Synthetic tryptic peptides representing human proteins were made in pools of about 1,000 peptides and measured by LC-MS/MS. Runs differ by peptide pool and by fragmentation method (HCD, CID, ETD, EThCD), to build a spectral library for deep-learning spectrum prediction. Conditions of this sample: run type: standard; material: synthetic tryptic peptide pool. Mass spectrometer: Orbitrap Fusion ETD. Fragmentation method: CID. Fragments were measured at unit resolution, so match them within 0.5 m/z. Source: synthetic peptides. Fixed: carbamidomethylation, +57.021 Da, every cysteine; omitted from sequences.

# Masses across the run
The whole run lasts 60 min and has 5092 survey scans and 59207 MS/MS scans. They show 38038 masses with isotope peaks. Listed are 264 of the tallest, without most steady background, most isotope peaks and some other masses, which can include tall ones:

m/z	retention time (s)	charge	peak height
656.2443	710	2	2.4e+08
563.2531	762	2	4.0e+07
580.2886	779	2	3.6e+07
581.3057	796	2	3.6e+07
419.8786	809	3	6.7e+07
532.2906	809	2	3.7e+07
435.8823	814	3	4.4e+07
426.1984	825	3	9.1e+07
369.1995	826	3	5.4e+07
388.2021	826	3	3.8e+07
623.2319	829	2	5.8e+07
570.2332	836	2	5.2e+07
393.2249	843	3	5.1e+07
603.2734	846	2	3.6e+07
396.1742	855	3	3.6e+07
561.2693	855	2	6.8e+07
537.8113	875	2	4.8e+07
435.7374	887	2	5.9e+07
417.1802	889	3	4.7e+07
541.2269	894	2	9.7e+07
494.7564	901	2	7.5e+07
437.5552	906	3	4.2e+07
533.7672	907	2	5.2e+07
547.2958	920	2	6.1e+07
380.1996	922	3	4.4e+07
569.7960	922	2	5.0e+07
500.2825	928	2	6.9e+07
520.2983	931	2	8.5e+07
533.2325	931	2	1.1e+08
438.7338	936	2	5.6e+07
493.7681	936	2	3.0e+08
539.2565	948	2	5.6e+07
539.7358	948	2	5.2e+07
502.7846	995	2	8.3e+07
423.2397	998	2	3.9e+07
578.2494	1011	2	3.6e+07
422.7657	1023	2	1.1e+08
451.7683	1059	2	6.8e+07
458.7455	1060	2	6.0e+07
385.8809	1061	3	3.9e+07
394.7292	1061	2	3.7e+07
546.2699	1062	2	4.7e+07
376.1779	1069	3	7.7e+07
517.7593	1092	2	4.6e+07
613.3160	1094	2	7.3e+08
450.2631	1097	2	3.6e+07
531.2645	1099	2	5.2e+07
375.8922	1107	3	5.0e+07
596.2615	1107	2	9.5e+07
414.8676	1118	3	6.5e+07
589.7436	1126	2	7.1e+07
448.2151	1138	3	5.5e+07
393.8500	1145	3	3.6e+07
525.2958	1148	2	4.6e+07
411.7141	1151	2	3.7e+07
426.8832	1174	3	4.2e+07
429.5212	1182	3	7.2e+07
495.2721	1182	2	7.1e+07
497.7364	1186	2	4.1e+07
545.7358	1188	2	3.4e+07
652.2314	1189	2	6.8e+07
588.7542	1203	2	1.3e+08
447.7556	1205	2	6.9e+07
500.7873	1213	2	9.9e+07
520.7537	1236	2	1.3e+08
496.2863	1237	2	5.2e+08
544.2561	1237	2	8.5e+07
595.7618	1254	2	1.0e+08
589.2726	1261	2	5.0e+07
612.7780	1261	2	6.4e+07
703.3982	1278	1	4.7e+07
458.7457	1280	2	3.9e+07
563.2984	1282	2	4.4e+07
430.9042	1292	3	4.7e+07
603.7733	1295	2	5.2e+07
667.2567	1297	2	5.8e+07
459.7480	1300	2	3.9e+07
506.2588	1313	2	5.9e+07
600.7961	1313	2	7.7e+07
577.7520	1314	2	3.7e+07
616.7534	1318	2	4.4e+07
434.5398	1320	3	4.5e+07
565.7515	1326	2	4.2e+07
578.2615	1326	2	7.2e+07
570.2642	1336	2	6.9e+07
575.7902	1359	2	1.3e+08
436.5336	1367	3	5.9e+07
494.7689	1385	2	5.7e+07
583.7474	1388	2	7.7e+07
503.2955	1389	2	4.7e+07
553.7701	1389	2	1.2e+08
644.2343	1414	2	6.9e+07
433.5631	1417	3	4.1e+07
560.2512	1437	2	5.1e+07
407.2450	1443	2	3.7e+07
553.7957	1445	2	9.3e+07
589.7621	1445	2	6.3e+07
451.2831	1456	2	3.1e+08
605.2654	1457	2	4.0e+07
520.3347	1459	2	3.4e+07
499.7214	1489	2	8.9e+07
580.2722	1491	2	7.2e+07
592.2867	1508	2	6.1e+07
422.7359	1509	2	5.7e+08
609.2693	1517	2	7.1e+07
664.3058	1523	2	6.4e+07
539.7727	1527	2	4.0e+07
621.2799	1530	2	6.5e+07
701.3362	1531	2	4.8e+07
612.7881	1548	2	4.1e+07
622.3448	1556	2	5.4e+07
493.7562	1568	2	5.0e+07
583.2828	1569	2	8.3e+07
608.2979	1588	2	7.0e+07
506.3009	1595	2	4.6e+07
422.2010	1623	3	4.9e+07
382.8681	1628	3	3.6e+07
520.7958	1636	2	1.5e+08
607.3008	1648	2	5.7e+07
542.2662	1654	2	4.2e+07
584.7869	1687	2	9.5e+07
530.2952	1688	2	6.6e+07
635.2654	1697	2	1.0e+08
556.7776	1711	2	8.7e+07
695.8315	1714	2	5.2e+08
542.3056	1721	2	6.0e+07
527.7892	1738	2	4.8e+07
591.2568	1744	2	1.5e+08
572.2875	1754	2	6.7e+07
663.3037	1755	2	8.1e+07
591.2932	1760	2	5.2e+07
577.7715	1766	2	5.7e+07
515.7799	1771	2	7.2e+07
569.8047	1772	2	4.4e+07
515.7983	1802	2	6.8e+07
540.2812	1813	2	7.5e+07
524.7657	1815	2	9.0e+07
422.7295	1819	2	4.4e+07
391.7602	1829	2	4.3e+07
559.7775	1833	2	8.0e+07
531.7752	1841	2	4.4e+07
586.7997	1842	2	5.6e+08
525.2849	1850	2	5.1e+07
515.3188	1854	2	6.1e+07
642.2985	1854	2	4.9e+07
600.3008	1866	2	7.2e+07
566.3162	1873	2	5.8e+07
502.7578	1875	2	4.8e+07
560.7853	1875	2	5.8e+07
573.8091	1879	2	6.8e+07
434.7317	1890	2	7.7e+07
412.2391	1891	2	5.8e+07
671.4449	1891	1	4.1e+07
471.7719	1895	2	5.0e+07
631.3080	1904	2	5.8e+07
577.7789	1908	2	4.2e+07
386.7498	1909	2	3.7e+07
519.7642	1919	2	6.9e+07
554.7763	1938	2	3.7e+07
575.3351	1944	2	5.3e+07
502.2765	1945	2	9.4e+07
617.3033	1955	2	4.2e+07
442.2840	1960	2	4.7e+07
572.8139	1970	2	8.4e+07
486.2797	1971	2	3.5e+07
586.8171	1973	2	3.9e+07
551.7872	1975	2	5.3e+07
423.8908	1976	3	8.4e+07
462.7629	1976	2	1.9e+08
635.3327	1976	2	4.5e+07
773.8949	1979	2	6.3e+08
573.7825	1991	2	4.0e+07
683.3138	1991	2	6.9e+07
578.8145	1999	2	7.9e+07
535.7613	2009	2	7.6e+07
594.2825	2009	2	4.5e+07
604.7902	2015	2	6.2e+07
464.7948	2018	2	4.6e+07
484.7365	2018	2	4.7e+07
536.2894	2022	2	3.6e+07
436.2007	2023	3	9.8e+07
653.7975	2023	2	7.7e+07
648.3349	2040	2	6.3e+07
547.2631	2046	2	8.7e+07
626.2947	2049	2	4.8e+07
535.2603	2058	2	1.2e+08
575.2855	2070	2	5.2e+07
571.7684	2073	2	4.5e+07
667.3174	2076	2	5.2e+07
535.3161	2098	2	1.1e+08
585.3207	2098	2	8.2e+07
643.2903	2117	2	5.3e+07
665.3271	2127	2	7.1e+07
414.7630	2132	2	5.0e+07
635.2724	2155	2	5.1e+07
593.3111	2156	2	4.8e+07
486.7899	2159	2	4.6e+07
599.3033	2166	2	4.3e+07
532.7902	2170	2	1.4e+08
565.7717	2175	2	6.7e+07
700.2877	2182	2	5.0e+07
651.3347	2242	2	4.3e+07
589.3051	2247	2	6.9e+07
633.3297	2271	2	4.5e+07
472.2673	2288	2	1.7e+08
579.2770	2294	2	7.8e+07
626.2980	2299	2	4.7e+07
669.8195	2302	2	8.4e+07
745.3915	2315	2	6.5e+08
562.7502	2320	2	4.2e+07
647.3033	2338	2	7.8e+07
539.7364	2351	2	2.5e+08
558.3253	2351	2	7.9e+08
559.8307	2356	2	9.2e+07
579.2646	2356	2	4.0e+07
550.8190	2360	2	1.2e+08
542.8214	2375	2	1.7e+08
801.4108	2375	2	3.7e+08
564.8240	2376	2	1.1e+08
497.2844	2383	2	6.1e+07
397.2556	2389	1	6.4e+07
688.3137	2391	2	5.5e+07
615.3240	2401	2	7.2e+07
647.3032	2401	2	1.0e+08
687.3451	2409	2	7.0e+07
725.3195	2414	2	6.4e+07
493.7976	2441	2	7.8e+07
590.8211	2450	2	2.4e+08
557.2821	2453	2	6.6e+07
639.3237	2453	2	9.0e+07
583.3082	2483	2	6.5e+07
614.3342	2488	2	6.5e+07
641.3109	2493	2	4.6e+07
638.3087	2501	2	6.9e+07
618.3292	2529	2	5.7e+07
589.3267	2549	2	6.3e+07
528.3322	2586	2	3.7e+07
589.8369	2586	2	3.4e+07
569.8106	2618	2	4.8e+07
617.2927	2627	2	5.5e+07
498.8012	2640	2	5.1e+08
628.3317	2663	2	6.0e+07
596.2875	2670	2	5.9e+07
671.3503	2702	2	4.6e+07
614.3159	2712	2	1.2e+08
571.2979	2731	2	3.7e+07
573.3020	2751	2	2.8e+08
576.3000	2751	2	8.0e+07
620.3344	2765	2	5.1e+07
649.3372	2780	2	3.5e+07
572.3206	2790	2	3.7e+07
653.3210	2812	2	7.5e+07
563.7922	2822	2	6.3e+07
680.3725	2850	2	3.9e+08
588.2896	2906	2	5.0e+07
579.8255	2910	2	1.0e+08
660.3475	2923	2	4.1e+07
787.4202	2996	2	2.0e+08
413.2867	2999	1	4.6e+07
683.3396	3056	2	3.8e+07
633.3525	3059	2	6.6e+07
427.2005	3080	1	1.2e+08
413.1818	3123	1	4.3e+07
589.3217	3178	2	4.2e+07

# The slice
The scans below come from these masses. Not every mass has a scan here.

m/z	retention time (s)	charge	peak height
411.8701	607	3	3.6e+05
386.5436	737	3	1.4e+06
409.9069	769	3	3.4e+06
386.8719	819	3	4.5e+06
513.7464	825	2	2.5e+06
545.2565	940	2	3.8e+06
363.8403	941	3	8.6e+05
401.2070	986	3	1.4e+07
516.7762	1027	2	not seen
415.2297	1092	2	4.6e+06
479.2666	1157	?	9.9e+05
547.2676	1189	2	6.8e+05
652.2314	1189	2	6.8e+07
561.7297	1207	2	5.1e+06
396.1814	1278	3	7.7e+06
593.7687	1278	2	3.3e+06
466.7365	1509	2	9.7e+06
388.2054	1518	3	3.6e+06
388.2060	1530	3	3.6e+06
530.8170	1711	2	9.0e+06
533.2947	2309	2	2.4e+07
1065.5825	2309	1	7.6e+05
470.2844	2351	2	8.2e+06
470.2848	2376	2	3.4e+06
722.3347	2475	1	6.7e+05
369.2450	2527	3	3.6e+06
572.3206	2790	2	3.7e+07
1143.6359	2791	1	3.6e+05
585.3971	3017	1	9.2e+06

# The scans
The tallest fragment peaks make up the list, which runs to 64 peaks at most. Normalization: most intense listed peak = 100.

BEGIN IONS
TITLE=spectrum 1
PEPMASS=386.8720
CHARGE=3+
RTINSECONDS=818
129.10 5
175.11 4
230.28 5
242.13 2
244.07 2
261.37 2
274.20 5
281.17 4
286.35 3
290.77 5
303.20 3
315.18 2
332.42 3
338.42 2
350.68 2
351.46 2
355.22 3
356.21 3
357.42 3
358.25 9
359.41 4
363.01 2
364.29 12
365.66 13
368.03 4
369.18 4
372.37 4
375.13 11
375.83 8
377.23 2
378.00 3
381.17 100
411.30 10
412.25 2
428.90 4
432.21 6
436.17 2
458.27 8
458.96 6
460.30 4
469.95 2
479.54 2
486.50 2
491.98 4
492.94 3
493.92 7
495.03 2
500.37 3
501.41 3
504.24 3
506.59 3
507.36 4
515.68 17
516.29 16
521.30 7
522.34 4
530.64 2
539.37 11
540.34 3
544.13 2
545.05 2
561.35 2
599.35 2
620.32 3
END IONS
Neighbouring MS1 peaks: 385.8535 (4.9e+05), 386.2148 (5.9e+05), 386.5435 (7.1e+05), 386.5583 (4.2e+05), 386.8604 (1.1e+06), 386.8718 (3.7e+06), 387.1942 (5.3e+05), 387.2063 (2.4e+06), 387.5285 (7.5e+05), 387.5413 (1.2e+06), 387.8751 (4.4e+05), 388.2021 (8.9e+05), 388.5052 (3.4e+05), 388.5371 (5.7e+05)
Possible peptides:
* KN(deam)NYVQHVR (0.95)
Interpreted peaks: y1 at 175.11 | y2 at 274.20 | b3 at 358.25 | b6-H2O++ at 365.66 | b6++ at 375.13 | p-H2O+++ at 381.17 | y3 at 411.30 | y3 iso1 at 412.25 | y8++ at 515.68 | b4 at 521.30 | y4 at 539.37 | y4 iso1 at 540.34 | b5 at 620.32

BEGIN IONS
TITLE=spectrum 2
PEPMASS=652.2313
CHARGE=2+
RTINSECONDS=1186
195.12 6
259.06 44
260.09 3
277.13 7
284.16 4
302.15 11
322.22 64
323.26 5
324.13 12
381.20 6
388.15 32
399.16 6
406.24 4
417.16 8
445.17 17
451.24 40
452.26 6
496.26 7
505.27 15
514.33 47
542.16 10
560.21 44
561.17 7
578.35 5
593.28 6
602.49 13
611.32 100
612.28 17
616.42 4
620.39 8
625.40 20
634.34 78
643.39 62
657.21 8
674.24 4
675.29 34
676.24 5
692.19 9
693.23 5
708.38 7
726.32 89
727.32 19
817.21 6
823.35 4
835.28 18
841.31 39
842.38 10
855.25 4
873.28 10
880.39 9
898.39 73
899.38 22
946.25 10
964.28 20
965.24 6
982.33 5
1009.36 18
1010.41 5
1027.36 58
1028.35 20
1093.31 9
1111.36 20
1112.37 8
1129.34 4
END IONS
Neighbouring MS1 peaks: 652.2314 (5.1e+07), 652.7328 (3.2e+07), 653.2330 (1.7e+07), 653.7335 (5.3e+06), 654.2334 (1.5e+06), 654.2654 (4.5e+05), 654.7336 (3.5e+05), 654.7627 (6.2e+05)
Possible peptides:
* EM(ox)EGDDCEFR (0.99)
Interpreted peaks: b2-H2O at 259.06 | b2 at 277.13 | y2 at 322.22 | b3-H2O at 388.15 | b3 at 406.24 | b4-H2O at 445.17 | y3 at 451.24 | y3 iso1 at 452.26 | y8-H2O++ at 505.27 | y8++ at 514.33 | b5-H2O at 560.21 | b5-H2O iso1 at 561.17 | b5 at 578.35 | y4-H2O at 593.28 | y4 at 611.32 | y4 iso1 at 612.28 | p-H2O++ at 643.39 | b6-H2O at 675.29 | b6 at 693.23 | y5-H2O at 708.38 | y5 at 726.32 | y5 iso1 at 727.32 | y6-H2O at 823.35 | b7-H2O at 835.28 | y6 at 841.31 | y6 iso1 at 842.38 | y7-H2O at 880.39 | y7 at 898.39 | y7 iso1 at 899.38 | b8-H2O at 964.28 | b8-H2O iso1 at 965.24 | b8 at 982.33 | y8-H2O at 1009.36 | y8 at 1027.36 | y8 iso1 at 1028.35 | b9-H2O at 1111.36 | b9-H2O iso1 at 1112.37 | b9 at 1129.34

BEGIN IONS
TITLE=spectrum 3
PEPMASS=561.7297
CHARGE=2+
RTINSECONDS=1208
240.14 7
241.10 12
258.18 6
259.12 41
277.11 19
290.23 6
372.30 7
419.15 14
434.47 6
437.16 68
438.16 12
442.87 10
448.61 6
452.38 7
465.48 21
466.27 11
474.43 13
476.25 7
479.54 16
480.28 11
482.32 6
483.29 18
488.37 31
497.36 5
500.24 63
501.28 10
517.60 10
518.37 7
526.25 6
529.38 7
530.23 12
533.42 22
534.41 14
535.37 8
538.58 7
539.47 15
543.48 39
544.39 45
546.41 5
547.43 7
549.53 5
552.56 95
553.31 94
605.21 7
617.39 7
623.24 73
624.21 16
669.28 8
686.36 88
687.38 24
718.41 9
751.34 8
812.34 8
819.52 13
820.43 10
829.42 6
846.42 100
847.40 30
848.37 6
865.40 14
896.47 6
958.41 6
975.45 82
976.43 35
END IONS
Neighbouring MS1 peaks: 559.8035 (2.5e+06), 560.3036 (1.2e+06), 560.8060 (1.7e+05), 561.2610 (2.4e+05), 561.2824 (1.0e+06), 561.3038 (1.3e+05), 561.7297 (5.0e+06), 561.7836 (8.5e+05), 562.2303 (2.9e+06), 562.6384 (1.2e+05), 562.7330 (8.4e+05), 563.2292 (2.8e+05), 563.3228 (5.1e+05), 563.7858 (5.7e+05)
Possible peptides:
* KENQWCEE (0.99)
Interpreted peaks: b2-H2O at 240.14 | b2-NH3 at 241.10 | b2 at 258.18 | y2-H2O at 259.12 | y2 at 277.11 | b3 at 372.30 | y3-H2O at 419.15 | y3 at 437.16 | y3 iso1 at 438.16 | b4-H2O at 482.32 | b4-NH3 at 483.29 | b7++ at 488.37 | b4 at 500.24 | b4 iso1 at 501.28 | p-H2O++ at 552.56 | y4-H2O at 605.21 | y4 at 623.24 | y4 iso1 at 624.21 | b5-NH3 at 669.28 | b5 at 686.36 | b5 iso1 at 687.38 | y5 at 751.34 | b6-NH3 at 829.42 | b6 at 846.42 | b6 iso1 at 847.40 | y6 at 865.40 | b7-NH3 at 958.41 | b7 at 975.45 | b7 iso1 at 976.43

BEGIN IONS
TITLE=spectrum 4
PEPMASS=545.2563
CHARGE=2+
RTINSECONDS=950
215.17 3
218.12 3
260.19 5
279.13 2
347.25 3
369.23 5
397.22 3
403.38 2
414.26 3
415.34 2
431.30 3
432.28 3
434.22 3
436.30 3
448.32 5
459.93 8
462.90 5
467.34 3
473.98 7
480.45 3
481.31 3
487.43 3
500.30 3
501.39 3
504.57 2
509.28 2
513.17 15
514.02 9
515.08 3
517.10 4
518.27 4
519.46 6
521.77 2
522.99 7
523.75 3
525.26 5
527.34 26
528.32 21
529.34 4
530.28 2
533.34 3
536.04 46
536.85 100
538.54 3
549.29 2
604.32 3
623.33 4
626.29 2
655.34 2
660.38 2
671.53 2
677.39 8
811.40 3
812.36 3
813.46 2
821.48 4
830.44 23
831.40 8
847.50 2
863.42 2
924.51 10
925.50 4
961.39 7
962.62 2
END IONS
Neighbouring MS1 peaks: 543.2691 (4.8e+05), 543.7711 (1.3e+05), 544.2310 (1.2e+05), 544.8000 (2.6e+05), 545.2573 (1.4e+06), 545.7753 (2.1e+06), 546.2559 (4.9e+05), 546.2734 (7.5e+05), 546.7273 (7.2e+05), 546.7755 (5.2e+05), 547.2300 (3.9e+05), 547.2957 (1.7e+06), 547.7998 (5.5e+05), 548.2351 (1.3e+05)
Possible peptides:
* KMPEHSTLM(ox) (0.98)
Interpreted peaks: b2 at 260.19 | y2 at 279.13 | y4 at 467.34 | p-H2O++ at 536.04 | y5 at 604.32 | b5 at 623.33 | b7 at 811.40 | y7 at 830.44 | y7 iso1 at 831.40 | b8 at 924.51 | b8 iso1 at 925.50 | y8 at 961.39

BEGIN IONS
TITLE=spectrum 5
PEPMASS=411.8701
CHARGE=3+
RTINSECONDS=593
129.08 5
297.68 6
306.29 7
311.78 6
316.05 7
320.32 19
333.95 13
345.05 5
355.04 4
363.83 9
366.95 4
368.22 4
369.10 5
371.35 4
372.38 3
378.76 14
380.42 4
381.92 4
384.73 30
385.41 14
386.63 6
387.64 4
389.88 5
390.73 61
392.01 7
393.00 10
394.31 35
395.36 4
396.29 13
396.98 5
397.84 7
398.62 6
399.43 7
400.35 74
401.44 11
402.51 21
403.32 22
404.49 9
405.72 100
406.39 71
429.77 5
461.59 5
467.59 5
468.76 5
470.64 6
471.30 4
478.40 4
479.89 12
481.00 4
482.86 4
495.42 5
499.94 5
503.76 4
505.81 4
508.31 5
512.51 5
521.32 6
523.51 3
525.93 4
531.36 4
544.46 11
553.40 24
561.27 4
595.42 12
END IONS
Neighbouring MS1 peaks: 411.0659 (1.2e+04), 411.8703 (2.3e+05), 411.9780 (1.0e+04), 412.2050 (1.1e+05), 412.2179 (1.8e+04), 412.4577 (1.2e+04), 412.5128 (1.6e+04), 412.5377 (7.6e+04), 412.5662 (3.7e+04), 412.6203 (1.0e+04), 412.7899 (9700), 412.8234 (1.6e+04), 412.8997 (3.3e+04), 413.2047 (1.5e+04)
Possible peptides:
* KM(ox)PEHSTLM(ox)K (0.98)
Interpreted peaks: b5++ or y8+++ at 320.32 | b6++ at 363.83 | y8++ at 479.89 | y4 at 508.31 | b9++ or y9-H2O++ at 544.46 | y9++ at 553.40 | y5 at 595.42

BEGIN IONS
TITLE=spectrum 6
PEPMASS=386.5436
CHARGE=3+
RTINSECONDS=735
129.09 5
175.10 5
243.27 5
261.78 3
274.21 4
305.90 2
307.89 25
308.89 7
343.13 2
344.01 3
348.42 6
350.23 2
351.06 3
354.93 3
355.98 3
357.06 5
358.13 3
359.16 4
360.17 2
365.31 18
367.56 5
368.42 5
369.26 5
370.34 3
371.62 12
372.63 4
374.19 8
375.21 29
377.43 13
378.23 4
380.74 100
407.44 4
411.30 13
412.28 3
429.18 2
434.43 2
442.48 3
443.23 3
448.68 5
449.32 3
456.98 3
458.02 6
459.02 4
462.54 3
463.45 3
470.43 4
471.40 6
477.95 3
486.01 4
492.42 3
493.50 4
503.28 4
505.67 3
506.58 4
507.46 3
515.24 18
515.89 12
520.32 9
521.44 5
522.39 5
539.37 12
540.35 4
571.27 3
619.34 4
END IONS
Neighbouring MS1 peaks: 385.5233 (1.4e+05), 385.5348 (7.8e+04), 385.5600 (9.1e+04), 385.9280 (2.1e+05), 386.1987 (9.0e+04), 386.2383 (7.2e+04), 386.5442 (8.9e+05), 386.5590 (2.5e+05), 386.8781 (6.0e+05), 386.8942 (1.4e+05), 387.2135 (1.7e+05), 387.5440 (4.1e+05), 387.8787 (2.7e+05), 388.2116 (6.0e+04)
Against scan 1, this peptide measures about 0.99 Da lighter. Shared peaks include scan 1's y2, y3, y4 and y8++.
Possible peptides:
* KNNYVQHVR (0.99)
Interpreted peaks: b2 at 243.27 | y2 at 274.21 | b6-H2O++ at 365.31 | p-H2O+++ at 380.74 | y3 at 411.30 | y3 iso1 at 412.28 | y8++ at 515.24 | b4 at 520.32 | y4 at 539.37 | y4 iso1 at 540.35 | b5 at 619.34

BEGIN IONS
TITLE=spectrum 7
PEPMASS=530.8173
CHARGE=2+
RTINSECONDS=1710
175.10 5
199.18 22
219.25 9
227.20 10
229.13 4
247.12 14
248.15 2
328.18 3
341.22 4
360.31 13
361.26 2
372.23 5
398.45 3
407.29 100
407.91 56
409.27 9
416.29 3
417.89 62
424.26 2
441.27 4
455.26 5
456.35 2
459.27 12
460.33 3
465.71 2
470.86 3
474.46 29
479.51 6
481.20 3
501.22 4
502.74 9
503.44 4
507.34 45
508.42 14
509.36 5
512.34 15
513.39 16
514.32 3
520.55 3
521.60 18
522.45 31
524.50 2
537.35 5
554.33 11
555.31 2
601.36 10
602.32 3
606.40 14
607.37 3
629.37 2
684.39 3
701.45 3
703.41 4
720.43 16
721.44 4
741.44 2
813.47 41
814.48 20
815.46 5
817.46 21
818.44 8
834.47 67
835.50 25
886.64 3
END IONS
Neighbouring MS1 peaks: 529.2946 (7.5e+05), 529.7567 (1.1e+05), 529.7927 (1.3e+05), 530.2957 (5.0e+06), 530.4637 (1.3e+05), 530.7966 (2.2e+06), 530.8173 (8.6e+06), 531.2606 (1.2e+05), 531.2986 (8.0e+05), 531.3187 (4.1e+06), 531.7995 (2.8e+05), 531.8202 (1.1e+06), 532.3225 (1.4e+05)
Possible peptides:
* LINNVFGKR (0.99)
Interpreted peaks: y1 at 175.10 | a2 at 199.18 | b2 at 227.20 | b3 at 341.22 | y3 at 360.31 | y3 iso1 at 361.26 | y7++ at 417.89 | b4 at 455.26 | y8++ at 474.46 | y4 at 507.34 | y4 iso1 at 508.42 | b5-NH3 at 537.35 | b5 at 554.33 | b5 iso1 at 555.31 | y5 at 606.40 | y5 iso1 at 607.37 | b6-NH3 at 684.39 | b6 at 701.45 | y6-NH3 at 703.41 | y6 at 720.43 | y6 iso1 at 721.44 | b7-NH3 at 741.44 | y7-NH3 at 817.46 | y7-NH3 iso1 at 818.44 | y7 at 834.47 | y7 iso1 at 835.50 | b8 at 886.64

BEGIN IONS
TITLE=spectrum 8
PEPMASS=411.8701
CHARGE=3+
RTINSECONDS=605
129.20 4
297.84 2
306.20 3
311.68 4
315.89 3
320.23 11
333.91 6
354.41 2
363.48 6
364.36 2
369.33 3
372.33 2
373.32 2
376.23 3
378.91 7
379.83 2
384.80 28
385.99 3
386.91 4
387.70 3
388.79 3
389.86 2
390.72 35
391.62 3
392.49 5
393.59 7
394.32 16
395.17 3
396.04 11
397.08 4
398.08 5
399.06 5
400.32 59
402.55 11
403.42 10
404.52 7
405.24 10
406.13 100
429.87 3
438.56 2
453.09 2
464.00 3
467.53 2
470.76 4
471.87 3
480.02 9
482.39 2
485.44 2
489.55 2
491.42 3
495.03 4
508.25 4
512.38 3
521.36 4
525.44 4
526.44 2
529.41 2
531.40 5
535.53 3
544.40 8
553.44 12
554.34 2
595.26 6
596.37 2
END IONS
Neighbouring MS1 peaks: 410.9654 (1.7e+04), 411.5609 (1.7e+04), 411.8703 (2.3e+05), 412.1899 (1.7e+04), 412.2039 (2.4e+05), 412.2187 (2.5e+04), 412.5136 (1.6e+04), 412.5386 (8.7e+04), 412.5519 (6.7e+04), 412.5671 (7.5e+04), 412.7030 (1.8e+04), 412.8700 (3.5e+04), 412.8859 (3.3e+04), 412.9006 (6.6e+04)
The same precursor as scan 5 and at about the same time. Shared peaks include that scan's y4, y5, y8++ and y9++.
Possible peptides:
* KM(ox)PEHSTLM(ox)K (0.95)
Interpreted peaks: b5++ or y8+++ at 320.23 | b3 at 373.32 | b7-H2O++ at 405.24 | p-H2O+++ at 406.13 | y8++ at 480.02 | y4 at 508.25 | b9++ or y9-H2O++ at 544.40 | y9++ at 553.44 | y5 at 595.26 | y5 iso1 at 596.37

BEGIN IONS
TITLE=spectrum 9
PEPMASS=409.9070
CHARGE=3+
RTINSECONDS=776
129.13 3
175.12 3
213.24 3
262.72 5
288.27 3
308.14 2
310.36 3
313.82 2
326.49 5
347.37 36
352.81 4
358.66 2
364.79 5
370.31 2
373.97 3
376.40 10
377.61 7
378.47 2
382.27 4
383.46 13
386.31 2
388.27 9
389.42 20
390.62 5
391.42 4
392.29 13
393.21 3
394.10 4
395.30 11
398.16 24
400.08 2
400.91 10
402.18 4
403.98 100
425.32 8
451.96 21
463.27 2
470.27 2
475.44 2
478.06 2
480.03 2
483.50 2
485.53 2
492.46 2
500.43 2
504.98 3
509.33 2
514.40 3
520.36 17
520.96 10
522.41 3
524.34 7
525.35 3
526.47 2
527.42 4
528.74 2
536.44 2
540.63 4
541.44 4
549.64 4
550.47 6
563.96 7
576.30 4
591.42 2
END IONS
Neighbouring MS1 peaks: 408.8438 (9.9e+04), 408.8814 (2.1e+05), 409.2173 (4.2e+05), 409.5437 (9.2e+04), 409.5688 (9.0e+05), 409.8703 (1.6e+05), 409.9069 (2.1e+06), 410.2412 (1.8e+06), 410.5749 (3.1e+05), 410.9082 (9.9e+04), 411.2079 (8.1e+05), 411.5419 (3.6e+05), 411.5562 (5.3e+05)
Possible peptides:
* TSHHLKVHLR (0.99)
Interpreted peaks: y1 at 175.12 | y2 at 288.27 | y8+++ at 347.37 | y9+++ at 376.40 | y6++ at 383.46 | p-H2O+++ at 403.98 | y3 at 425.32 | y7++ at 451.96 | b4 at 463.27 | y8++ at 520.36 | y4 at 524.34 | y4 iso1 at 525.35 | b5 at 576.30

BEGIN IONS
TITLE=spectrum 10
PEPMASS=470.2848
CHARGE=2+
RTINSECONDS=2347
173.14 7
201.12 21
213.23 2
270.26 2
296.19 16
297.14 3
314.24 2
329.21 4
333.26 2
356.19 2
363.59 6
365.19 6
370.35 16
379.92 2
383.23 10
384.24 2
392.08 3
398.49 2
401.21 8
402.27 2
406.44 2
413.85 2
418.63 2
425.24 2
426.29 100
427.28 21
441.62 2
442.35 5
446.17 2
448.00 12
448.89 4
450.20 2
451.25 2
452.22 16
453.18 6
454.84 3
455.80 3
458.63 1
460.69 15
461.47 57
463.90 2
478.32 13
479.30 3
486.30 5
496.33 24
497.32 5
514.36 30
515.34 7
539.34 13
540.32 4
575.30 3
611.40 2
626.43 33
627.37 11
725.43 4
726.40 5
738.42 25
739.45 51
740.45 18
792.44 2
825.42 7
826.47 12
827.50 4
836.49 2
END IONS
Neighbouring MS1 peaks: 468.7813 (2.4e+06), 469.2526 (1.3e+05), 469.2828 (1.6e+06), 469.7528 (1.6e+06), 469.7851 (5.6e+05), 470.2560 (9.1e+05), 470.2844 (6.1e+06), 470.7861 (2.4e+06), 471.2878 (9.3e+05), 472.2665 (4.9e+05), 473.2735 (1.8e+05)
Possible peptides:
* LSLSLPGPR (0.99)
Interpreted peaks: a2 at 173.14 | b2 at 201.12 | b3-H2O at 296.19 | b3 at 314.24 | y3 at 329.21 | y7++ at 370.35 | b4-H2O at 383.23 | b4-H2O iso1 at 384.24 | b4 at 401.21 | b4 iso1 at 402.27 | y8++ at 413.85 | y4 at 426.29 | y4 iso1 at 427.28 | p-H2O++ at 461.47 | a5 at 486.30 | b5-H2O at 496.33 | b5-H2O iso1 at 497.32 | b5 at 514.36 | b5 iso1 at 515.34 | y5 at 539.34 | y5 iso1 at 540.32 | b6 at 611.40 | y6 at 626.43 | y6 iso1 at 627.37 | y7 at 739.45 | y7 iso1 at 740.45 | y8 at 826.47 | y8 iso1 at 827.50

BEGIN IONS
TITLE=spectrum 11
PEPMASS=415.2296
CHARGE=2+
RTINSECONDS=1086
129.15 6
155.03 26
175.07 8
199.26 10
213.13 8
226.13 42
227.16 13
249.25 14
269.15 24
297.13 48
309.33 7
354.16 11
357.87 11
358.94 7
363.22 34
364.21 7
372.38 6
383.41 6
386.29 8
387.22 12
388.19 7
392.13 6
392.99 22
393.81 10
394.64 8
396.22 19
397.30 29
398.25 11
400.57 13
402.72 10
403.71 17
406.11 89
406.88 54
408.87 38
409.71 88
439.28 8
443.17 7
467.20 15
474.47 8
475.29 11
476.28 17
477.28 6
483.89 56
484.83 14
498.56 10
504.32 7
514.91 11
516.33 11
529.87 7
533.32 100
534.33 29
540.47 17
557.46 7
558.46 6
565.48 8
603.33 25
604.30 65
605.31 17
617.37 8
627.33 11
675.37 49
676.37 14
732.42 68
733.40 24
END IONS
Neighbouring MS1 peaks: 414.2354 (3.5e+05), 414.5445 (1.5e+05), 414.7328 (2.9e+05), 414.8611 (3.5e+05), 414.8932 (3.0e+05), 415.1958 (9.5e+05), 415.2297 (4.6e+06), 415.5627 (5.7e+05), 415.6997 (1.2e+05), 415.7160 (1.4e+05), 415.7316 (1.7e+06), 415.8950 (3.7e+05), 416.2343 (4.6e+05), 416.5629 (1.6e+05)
Possible peptides:
* PGAAGLTSR (0.99)
Interpreted peaks: b2 at 155.03 | y1 at 175.07 | b3 at 226.13 | a4 at 269.15 | b4 at 297.13 | b5 at 354.16 | y3 at 363.22 | y3 iso1 at 364.21 | p-H2O++ at 406.11 | a6 at 439.28 | b6 at 467.20 | y4 at 476.28 | y4 iso1 at 477.28 | y5 at 533.32 | y5 iso1 at 534.33 | y6 at 604.30 | y6 iso1 at 605.31 | a8 at 627.33 | y7 at 675.37 | y7 iso1 at 676.37 | y8 at 732.42 | y8 iso1 at 733.40

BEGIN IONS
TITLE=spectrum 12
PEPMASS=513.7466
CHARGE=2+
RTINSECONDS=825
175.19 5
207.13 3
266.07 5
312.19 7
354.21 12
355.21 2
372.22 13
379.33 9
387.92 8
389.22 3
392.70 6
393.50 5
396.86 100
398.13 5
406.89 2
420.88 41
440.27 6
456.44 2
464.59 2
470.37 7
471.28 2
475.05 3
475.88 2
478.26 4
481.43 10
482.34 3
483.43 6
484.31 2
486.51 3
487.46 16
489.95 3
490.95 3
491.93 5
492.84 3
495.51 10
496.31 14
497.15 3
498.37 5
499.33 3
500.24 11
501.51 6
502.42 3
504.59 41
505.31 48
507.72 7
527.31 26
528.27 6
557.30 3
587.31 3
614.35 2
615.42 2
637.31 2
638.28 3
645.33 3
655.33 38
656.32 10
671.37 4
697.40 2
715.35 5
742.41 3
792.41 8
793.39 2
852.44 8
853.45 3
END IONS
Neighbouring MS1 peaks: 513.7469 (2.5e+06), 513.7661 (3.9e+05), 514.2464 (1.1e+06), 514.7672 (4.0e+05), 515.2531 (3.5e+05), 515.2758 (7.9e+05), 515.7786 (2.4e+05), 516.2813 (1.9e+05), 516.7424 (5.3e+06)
Possible peptides:
* SFHQSQHR (0.99)
Interpreted peaks: y1 at 175.19 | a2 at 207.13 | y2 at 312.19 | b3-H2O at 354.21 | b3 at 372.22 | y6++ at 396.86 | y3 at 440.27 | b4 at 500.24 | p-H2O++ at 504.59 | y4 at 527.31 | y4 iso1 at 528.27 | b5 at 587.31 | y5-H2O at 637.31 | y5-NH3 at 638.28 | y5 at 655.33 | y5 iso1 at 656.32 | b6-H2O at 697.40 | b6 at 715.35 | y6 at 792.41 | y6 iso1 at 793.39 | b7 at 852.44 | b7 iso1 at 853.45

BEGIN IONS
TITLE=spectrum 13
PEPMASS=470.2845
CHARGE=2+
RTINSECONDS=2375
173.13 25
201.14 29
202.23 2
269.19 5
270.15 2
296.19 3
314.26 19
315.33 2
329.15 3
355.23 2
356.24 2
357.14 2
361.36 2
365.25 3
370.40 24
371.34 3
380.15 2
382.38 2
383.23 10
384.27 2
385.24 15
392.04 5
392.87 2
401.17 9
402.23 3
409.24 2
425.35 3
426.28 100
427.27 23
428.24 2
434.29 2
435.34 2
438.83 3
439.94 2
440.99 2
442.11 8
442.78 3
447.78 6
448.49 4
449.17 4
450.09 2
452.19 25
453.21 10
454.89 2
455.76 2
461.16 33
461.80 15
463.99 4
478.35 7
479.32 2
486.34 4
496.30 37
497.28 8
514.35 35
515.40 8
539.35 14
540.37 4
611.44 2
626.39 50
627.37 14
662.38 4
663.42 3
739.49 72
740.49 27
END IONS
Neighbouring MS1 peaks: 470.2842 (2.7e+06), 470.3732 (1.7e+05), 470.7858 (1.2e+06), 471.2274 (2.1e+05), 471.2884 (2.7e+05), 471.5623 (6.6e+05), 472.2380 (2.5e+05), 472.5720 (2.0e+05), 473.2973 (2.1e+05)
Same precursor as scan 10 and at about the same time. Shared peaks include scan 10's b5, b6, y3, y4, y5, y6, y7 and y7++.
Possible peptides:
* LSLSLPGPR (0.99)
Interpreted peaks: a2 at 173.13 | b2 at 201.14 | b3-H2O at 296.19 | b3 at 314.26 | y3 at 329.15 | y7++ at 370.40 | b4-H2O at 383.23 | b4-H2O iso1 at 384.27 | b4 at 401.17 | b4 iso1 at 402.23 | y4 at 426.28 | y4 iso1 at 427.27 | p-H2O++ at 461.16 | a5 at 486.34 | b5-H2O at 496.30 | b5-H2O iso1 at 497.28 | b5 at 514.35 | b5 iso1 at 515.40 | y5 at 539.35 | y5 iso1 at 540.37 | b6 at 611.44 | y6 at 626.39 | y6 iso1 at 627.37 | y7 at 739.49 | y7 iso1 at 740.49

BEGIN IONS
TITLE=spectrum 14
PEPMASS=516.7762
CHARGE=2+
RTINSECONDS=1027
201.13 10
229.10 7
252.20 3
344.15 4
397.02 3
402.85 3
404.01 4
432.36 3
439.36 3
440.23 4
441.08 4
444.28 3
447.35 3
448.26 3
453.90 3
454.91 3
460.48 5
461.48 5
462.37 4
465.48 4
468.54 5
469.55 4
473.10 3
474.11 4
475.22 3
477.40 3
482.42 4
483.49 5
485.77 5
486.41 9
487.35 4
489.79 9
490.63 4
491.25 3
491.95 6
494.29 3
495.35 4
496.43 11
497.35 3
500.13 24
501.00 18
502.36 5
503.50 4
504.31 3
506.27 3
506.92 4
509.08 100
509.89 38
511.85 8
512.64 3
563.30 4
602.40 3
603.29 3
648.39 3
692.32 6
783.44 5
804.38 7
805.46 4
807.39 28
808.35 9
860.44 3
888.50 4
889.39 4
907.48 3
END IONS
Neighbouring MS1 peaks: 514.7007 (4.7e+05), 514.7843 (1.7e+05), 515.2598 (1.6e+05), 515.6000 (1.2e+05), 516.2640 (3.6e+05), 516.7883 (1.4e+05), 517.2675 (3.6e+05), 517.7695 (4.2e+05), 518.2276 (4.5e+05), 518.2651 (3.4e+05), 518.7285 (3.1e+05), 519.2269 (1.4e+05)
Possible peptides: unidentified

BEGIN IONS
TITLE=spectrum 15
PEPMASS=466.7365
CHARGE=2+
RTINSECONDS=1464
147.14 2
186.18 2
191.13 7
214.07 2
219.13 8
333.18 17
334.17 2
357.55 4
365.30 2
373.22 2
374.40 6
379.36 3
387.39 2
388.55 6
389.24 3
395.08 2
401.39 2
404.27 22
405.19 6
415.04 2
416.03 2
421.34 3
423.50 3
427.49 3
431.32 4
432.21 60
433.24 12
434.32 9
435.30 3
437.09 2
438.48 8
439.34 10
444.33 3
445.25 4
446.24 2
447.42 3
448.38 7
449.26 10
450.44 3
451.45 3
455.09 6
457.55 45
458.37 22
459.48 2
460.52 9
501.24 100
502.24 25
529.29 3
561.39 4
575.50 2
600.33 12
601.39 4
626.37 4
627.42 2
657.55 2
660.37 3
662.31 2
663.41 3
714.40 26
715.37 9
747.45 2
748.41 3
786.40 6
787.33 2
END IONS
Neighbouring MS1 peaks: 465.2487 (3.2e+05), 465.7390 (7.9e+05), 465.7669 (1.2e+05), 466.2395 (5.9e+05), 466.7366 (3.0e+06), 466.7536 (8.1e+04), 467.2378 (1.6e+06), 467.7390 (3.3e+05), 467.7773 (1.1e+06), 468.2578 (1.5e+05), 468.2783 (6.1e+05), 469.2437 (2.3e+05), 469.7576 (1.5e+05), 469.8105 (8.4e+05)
Possible peptides:
* AFNVPPCK (0.99)
Interpreted peaks: y1 at 147.14 | a2 at 191.13 | b2 at 219.13 | b3 at 333.18 | y3 at 404.27 | y3 iso1 at 405.19 | b4 at 432.21 | b4 iso1 at 433.24 | p-H2O++ at 457.55 | y4 at 501.24 | y4 iso1 at 502.24 | b5 at 529.29 | y5 at 600.33 | y5 iso1 at 601.39 | b6 at 626.37 | b6 iso1 at 627.42 | y6 at 714.40 | y6 iso1 at 715.37 | b7 at 786.40 | b7 iso1 at 787.33

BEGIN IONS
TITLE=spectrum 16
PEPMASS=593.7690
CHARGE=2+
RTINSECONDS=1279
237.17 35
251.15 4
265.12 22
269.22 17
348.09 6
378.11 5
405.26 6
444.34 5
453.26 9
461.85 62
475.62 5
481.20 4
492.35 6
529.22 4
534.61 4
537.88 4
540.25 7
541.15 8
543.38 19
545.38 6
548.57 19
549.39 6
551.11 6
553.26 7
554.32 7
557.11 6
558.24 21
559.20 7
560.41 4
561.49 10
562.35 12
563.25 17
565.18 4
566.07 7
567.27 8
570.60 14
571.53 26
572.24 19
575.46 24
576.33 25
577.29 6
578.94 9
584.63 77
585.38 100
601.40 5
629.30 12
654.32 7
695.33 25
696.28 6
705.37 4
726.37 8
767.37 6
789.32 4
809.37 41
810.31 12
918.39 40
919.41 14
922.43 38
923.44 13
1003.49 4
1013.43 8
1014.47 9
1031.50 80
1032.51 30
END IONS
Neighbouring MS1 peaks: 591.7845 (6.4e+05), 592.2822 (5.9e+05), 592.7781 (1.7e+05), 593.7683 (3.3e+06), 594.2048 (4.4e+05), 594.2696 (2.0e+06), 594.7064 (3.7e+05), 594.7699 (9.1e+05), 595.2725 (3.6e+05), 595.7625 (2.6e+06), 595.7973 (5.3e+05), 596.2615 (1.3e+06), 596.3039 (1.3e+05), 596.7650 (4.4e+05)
Possible peptides:
* TYLNHCELH (0.99)
Interpreted peaks: a2 at 237.17 | y2-H2O at 251.15 | b2 at 265.12 | y2 at 269.22 | b3 at 378.11 | y6++ at 405.26 | y7++ at 461.85 | b4 at 492.35 | y4-H2O at 540.25 | y8++ at 543.38 | y4 at 558.24 | y4 iso1 at 559.20 | p-H2O++ at 584.63 | a5 at 601.40 | b5 at 629.30 | y5 at 695.33 | y5 iso1 at 696.28 | b6 at 789.32 | y6 at 809.37 | y6 iso1 at 810.31 | b7 at 918.39 | b7 iso1 at 919.41 | y7 at 922.43 | y7 iso1 at 923.44 | a8 at 1003.49 | b8-H2O at 1013.43 | b8-NH3 at 1014.47 | b8 at 1031.50 | b8 iso1 at 1032.51

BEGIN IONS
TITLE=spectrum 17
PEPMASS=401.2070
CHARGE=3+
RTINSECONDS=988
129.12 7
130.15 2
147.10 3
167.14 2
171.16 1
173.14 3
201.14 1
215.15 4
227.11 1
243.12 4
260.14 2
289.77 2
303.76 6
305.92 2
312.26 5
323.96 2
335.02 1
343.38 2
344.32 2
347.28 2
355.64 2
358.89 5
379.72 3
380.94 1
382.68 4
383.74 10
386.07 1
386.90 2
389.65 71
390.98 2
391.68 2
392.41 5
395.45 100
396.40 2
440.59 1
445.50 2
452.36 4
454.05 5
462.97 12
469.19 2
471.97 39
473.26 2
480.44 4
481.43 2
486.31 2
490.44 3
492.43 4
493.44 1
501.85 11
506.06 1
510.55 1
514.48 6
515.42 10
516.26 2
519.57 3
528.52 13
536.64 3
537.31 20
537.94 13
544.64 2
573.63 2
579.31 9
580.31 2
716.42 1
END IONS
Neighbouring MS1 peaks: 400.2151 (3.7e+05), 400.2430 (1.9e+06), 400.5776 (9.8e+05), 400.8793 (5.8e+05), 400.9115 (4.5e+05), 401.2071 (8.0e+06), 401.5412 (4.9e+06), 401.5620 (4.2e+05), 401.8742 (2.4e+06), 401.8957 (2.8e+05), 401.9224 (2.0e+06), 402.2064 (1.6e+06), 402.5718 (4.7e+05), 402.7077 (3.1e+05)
Possible peptides:
* KMPEHSTLMK (0.99)
Interpreted peaks: y1-H2O at 129.12 | y1 at 147.10 | b2-NH3 at 243.12 | b5++ at 312.26 | b6++ at 355.64 | p-H2O+++ at 395.45 | b8++ or y8-H2O++ at 462.97 | y8++ at 471.97 | y4 at 492.43 | y4 iso1 at 493.44 | b9++ or y9-H2O++ at 528.52 | y9++ at 537.31 | y5 at 579.31 | y5 iso1 at 580.31

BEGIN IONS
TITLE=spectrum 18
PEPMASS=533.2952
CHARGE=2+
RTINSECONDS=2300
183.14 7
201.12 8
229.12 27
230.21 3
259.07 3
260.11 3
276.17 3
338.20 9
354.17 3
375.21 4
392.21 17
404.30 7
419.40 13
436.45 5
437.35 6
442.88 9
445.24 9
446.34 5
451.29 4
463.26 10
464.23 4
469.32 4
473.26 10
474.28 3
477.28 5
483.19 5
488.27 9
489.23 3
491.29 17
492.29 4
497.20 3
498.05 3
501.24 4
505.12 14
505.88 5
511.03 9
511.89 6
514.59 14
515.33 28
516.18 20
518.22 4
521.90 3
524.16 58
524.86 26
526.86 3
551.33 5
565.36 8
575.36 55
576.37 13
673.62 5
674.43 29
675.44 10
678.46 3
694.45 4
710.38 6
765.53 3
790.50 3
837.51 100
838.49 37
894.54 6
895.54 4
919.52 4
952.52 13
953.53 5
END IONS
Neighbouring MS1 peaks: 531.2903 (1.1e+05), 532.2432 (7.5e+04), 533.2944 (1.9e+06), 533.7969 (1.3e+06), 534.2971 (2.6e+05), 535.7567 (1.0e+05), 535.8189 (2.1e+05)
Possible peptides:
* LDYITAEIK (0.90)
Interpreted peaks: a2 at 201.12 | b2 at 229.12 | y6++ at 338.20 | b3 at 392.21 | y7++ at 419.40 | p-H2O++ at 524.16 | y6 at 674.43 | y6 iso1 at 675.44 | y7 at 837.51 | y7 iso1 at 838.49 | b8 at 919.52 | y8 at 952.52 | y8 iso1 at 953.53

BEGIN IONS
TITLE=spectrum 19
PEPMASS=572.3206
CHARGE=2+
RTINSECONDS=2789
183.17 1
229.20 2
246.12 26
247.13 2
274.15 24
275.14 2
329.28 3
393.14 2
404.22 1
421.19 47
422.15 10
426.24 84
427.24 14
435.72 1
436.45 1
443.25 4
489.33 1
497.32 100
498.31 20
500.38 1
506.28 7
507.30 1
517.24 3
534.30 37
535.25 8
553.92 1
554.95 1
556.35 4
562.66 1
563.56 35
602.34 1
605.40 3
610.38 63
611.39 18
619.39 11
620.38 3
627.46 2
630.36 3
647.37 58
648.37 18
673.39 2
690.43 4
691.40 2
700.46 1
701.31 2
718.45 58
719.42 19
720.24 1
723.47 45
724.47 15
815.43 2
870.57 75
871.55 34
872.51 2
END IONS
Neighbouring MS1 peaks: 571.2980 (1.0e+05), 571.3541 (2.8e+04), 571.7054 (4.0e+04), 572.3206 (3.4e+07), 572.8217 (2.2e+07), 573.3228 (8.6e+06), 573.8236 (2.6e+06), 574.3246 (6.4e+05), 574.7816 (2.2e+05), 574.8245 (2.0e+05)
Possible peptides:
* CLFLLAPGPR (0.99)
Interpreted peaks: a2 at 246.12 | b2 at 274.15 | y3 at 329.28 | b3 at 421.19 | b3 iso1 at 422.15 | y4 at 426.24 | y4 iso1 at 427.24 | y5 at 497.32 | y5 iso1 at 498.31 | a4 at 506.28 | b4-NH3 at 517.24 | b4 at 534.30 | b4 iso1 at 535.25 | p-H2O++ at 563.56 | y6 at 610.38 | y6 iso1 at 611.39 | a5 at 619.39 | b5-NH3 at 630.36 | b5 at 647.37 | b5 iso1 at 648.37 | a6 at 690.43 | b6 at 718.45 | b6 iso1 at 719.42 | y7 at 723.47 | y7 iso1 at 724.47 | b7 at 815.43 | y8 at 870.57 | y8 iso1 at 871.55

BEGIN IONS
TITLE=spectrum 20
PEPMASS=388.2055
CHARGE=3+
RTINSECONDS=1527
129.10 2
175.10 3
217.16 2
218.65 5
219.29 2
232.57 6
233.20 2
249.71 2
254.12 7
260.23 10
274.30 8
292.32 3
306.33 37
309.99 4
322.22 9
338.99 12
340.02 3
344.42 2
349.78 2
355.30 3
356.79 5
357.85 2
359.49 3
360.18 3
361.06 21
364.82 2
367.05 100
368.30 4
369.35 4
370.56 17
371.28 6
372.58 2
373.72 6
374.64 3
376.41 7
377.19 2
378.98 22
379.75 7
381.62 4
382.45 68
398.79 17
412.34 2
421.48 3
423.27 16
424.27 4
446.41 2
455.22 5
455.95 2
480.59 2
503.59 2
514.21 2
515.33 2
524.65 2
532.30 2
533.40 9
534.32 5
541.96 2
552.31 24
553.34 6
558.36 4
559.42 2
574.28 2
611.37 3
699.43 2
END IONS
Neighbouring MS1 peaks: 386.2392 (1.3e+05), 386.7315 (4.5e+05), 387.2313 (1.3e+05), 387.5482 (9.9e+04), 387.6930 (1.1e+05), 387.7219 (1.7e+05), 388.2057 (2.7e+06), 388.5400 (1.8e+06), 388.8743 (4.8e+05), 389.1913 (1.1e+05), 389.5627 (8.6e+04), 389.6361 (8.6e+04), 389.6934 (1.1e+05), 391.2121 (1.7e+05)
Possible peptides:
* PRIPM(ox)ETFR (0.99)
Interpreted peaks: y1 at 175.10 | b2 at 254.12 | b5++ at 306.33 | y2 at 322.22 | b6++ at 370.56 | p-H2O+++ at 382.45 | y6++ at 398.79 | y3 at 423.27 | y3 iso1 at 424.27 | y7++ at 455.22 | y8++ at 533.40 | y4 at 552.31 | y4 iso1 at 553.34 | b5 at 611.37

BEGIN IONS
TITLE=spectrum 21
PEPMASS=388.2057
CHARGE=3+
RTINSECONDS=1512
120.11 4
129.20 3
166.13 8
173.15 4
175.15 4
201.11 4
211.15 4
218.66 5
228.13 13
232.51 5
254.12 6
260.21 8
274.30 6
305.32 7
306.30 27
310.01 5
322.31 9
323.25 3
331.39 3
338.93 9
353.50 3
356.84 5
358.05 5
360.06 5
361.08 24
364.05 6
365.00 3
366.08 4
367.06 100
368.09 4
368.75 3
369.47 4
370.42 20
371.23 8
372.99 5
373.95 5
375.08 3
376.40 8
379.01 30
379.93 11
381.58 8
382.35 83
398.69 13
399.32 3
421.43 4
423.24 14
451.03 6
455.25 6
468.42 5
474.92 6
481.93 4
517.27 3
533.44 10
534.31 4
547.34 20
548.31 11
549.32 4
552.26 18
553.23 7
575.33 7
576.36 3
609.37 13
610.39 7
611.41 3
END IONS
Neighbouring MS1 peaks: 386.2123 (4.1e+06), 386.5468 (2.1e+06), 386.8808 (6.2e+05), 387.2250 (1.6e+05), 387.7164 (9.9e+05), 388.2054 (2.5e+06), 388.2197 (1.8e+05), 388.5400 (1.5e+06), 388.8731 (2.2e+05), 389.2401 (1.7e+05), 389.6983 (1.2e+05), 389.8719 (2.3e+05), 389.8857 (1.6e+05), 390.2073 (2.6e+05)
Same precursor as scan 20 and at about the same time. Recurring here: scan 20's b2, b5++, y1, y2, y3, y4, y6++ and y8++.
Possible peptides:
* PRIPM(ox)ETFR (0.99)
Interpreted peaks: imm. F at 120.11 | y1 at 175.15 | b2 at 254.12 | b5++ at 306.30 | y2 at 322.31 | b3 at 367.06 | b3 iso1 at 368.09 | p-H2O+++ at 382.35 | y6++ at 398.69 | y3 at 423.24 | y8++ at 533.44 | y4 at 552.26 | y4 iso1 at 553.23

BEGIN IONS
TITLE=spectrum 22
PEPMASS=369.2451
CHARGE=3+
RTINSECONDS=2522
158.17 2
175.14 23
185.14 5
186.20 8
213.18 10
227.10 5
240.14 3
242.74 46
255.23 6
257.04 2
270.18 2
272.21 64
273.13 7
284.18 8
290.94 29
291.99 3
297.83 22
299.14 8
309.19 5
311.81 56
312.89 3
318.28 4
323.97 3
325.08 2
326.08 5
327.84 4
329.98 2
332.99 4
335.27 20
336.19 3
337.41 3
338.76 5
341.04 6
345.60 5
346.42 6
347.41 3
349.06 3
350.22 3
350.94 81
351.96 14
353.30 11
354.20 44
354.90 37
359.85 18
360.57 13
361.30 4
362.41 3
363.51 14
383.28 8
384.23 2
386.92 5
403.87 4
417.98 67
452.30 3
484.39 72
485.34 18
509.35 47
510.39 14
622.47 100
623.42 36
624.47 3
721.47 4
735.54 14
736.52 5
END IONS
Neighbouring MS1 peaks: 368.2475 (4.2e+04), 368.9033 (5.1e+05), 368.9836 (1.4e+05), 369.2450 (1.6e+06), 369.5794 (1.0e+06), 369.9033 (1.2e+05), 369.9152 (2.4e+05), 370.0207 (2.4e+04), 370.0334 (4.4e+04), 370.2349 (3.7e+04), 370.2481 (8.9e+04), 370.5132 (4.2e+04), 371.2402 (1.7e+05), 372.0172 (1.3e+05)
Possible peptides:
* QLLRLLPPR (0.30)
Interpreted peaks: y1 at 175.14 | y2 at 272.21 | p-H2O+++ at 363.51 | b7++ at 417.98

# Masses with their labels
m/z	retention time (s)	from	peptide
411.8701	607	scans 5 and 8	KM(ox)PEHSTLM(ox)K
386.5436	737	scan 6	KNNYVQHVR
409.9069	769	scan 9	TSHHLKVHLR
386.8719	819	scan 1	KN(deam)NYVQHVR
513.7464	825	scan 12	SFHQSQHR
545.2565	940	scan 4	KMPEHSTLM(ox)
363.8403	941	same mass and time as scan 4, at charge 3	KMPEHSTLM(ox)
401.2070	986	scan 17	KMPEHSTLMK
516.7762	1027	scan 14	not assigned
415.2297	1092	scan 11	PGAAGLTSR
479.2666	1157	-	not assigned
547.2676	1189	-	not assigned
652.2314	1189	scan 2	EM(ox)EGDDCEFR
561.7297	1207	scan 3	KENQWCEE
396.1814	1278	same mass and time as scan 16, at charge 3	TYLNHCELH
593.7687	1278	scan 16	TYLNHCELH
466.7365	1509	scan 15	AFNVPPCK
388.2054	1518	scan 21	PRIPM(ox)ETFR
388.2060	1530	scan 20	PRIPM(ox)ETFR
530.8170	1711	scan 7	LINNVFGKR
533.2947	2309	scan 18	LDYITAEIK
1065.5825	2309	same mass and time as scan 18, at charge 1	LDYITAEIK
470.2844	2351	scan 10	LSLSLPGPR
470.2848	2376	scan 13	LSLSLPGPR
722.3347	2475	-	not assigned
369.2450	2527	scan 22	QLLRLLPPR (only a guess)
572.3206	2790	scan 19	CLFLLAPGPR
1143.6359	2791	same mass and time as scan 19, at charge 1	CLFLLAPGPR
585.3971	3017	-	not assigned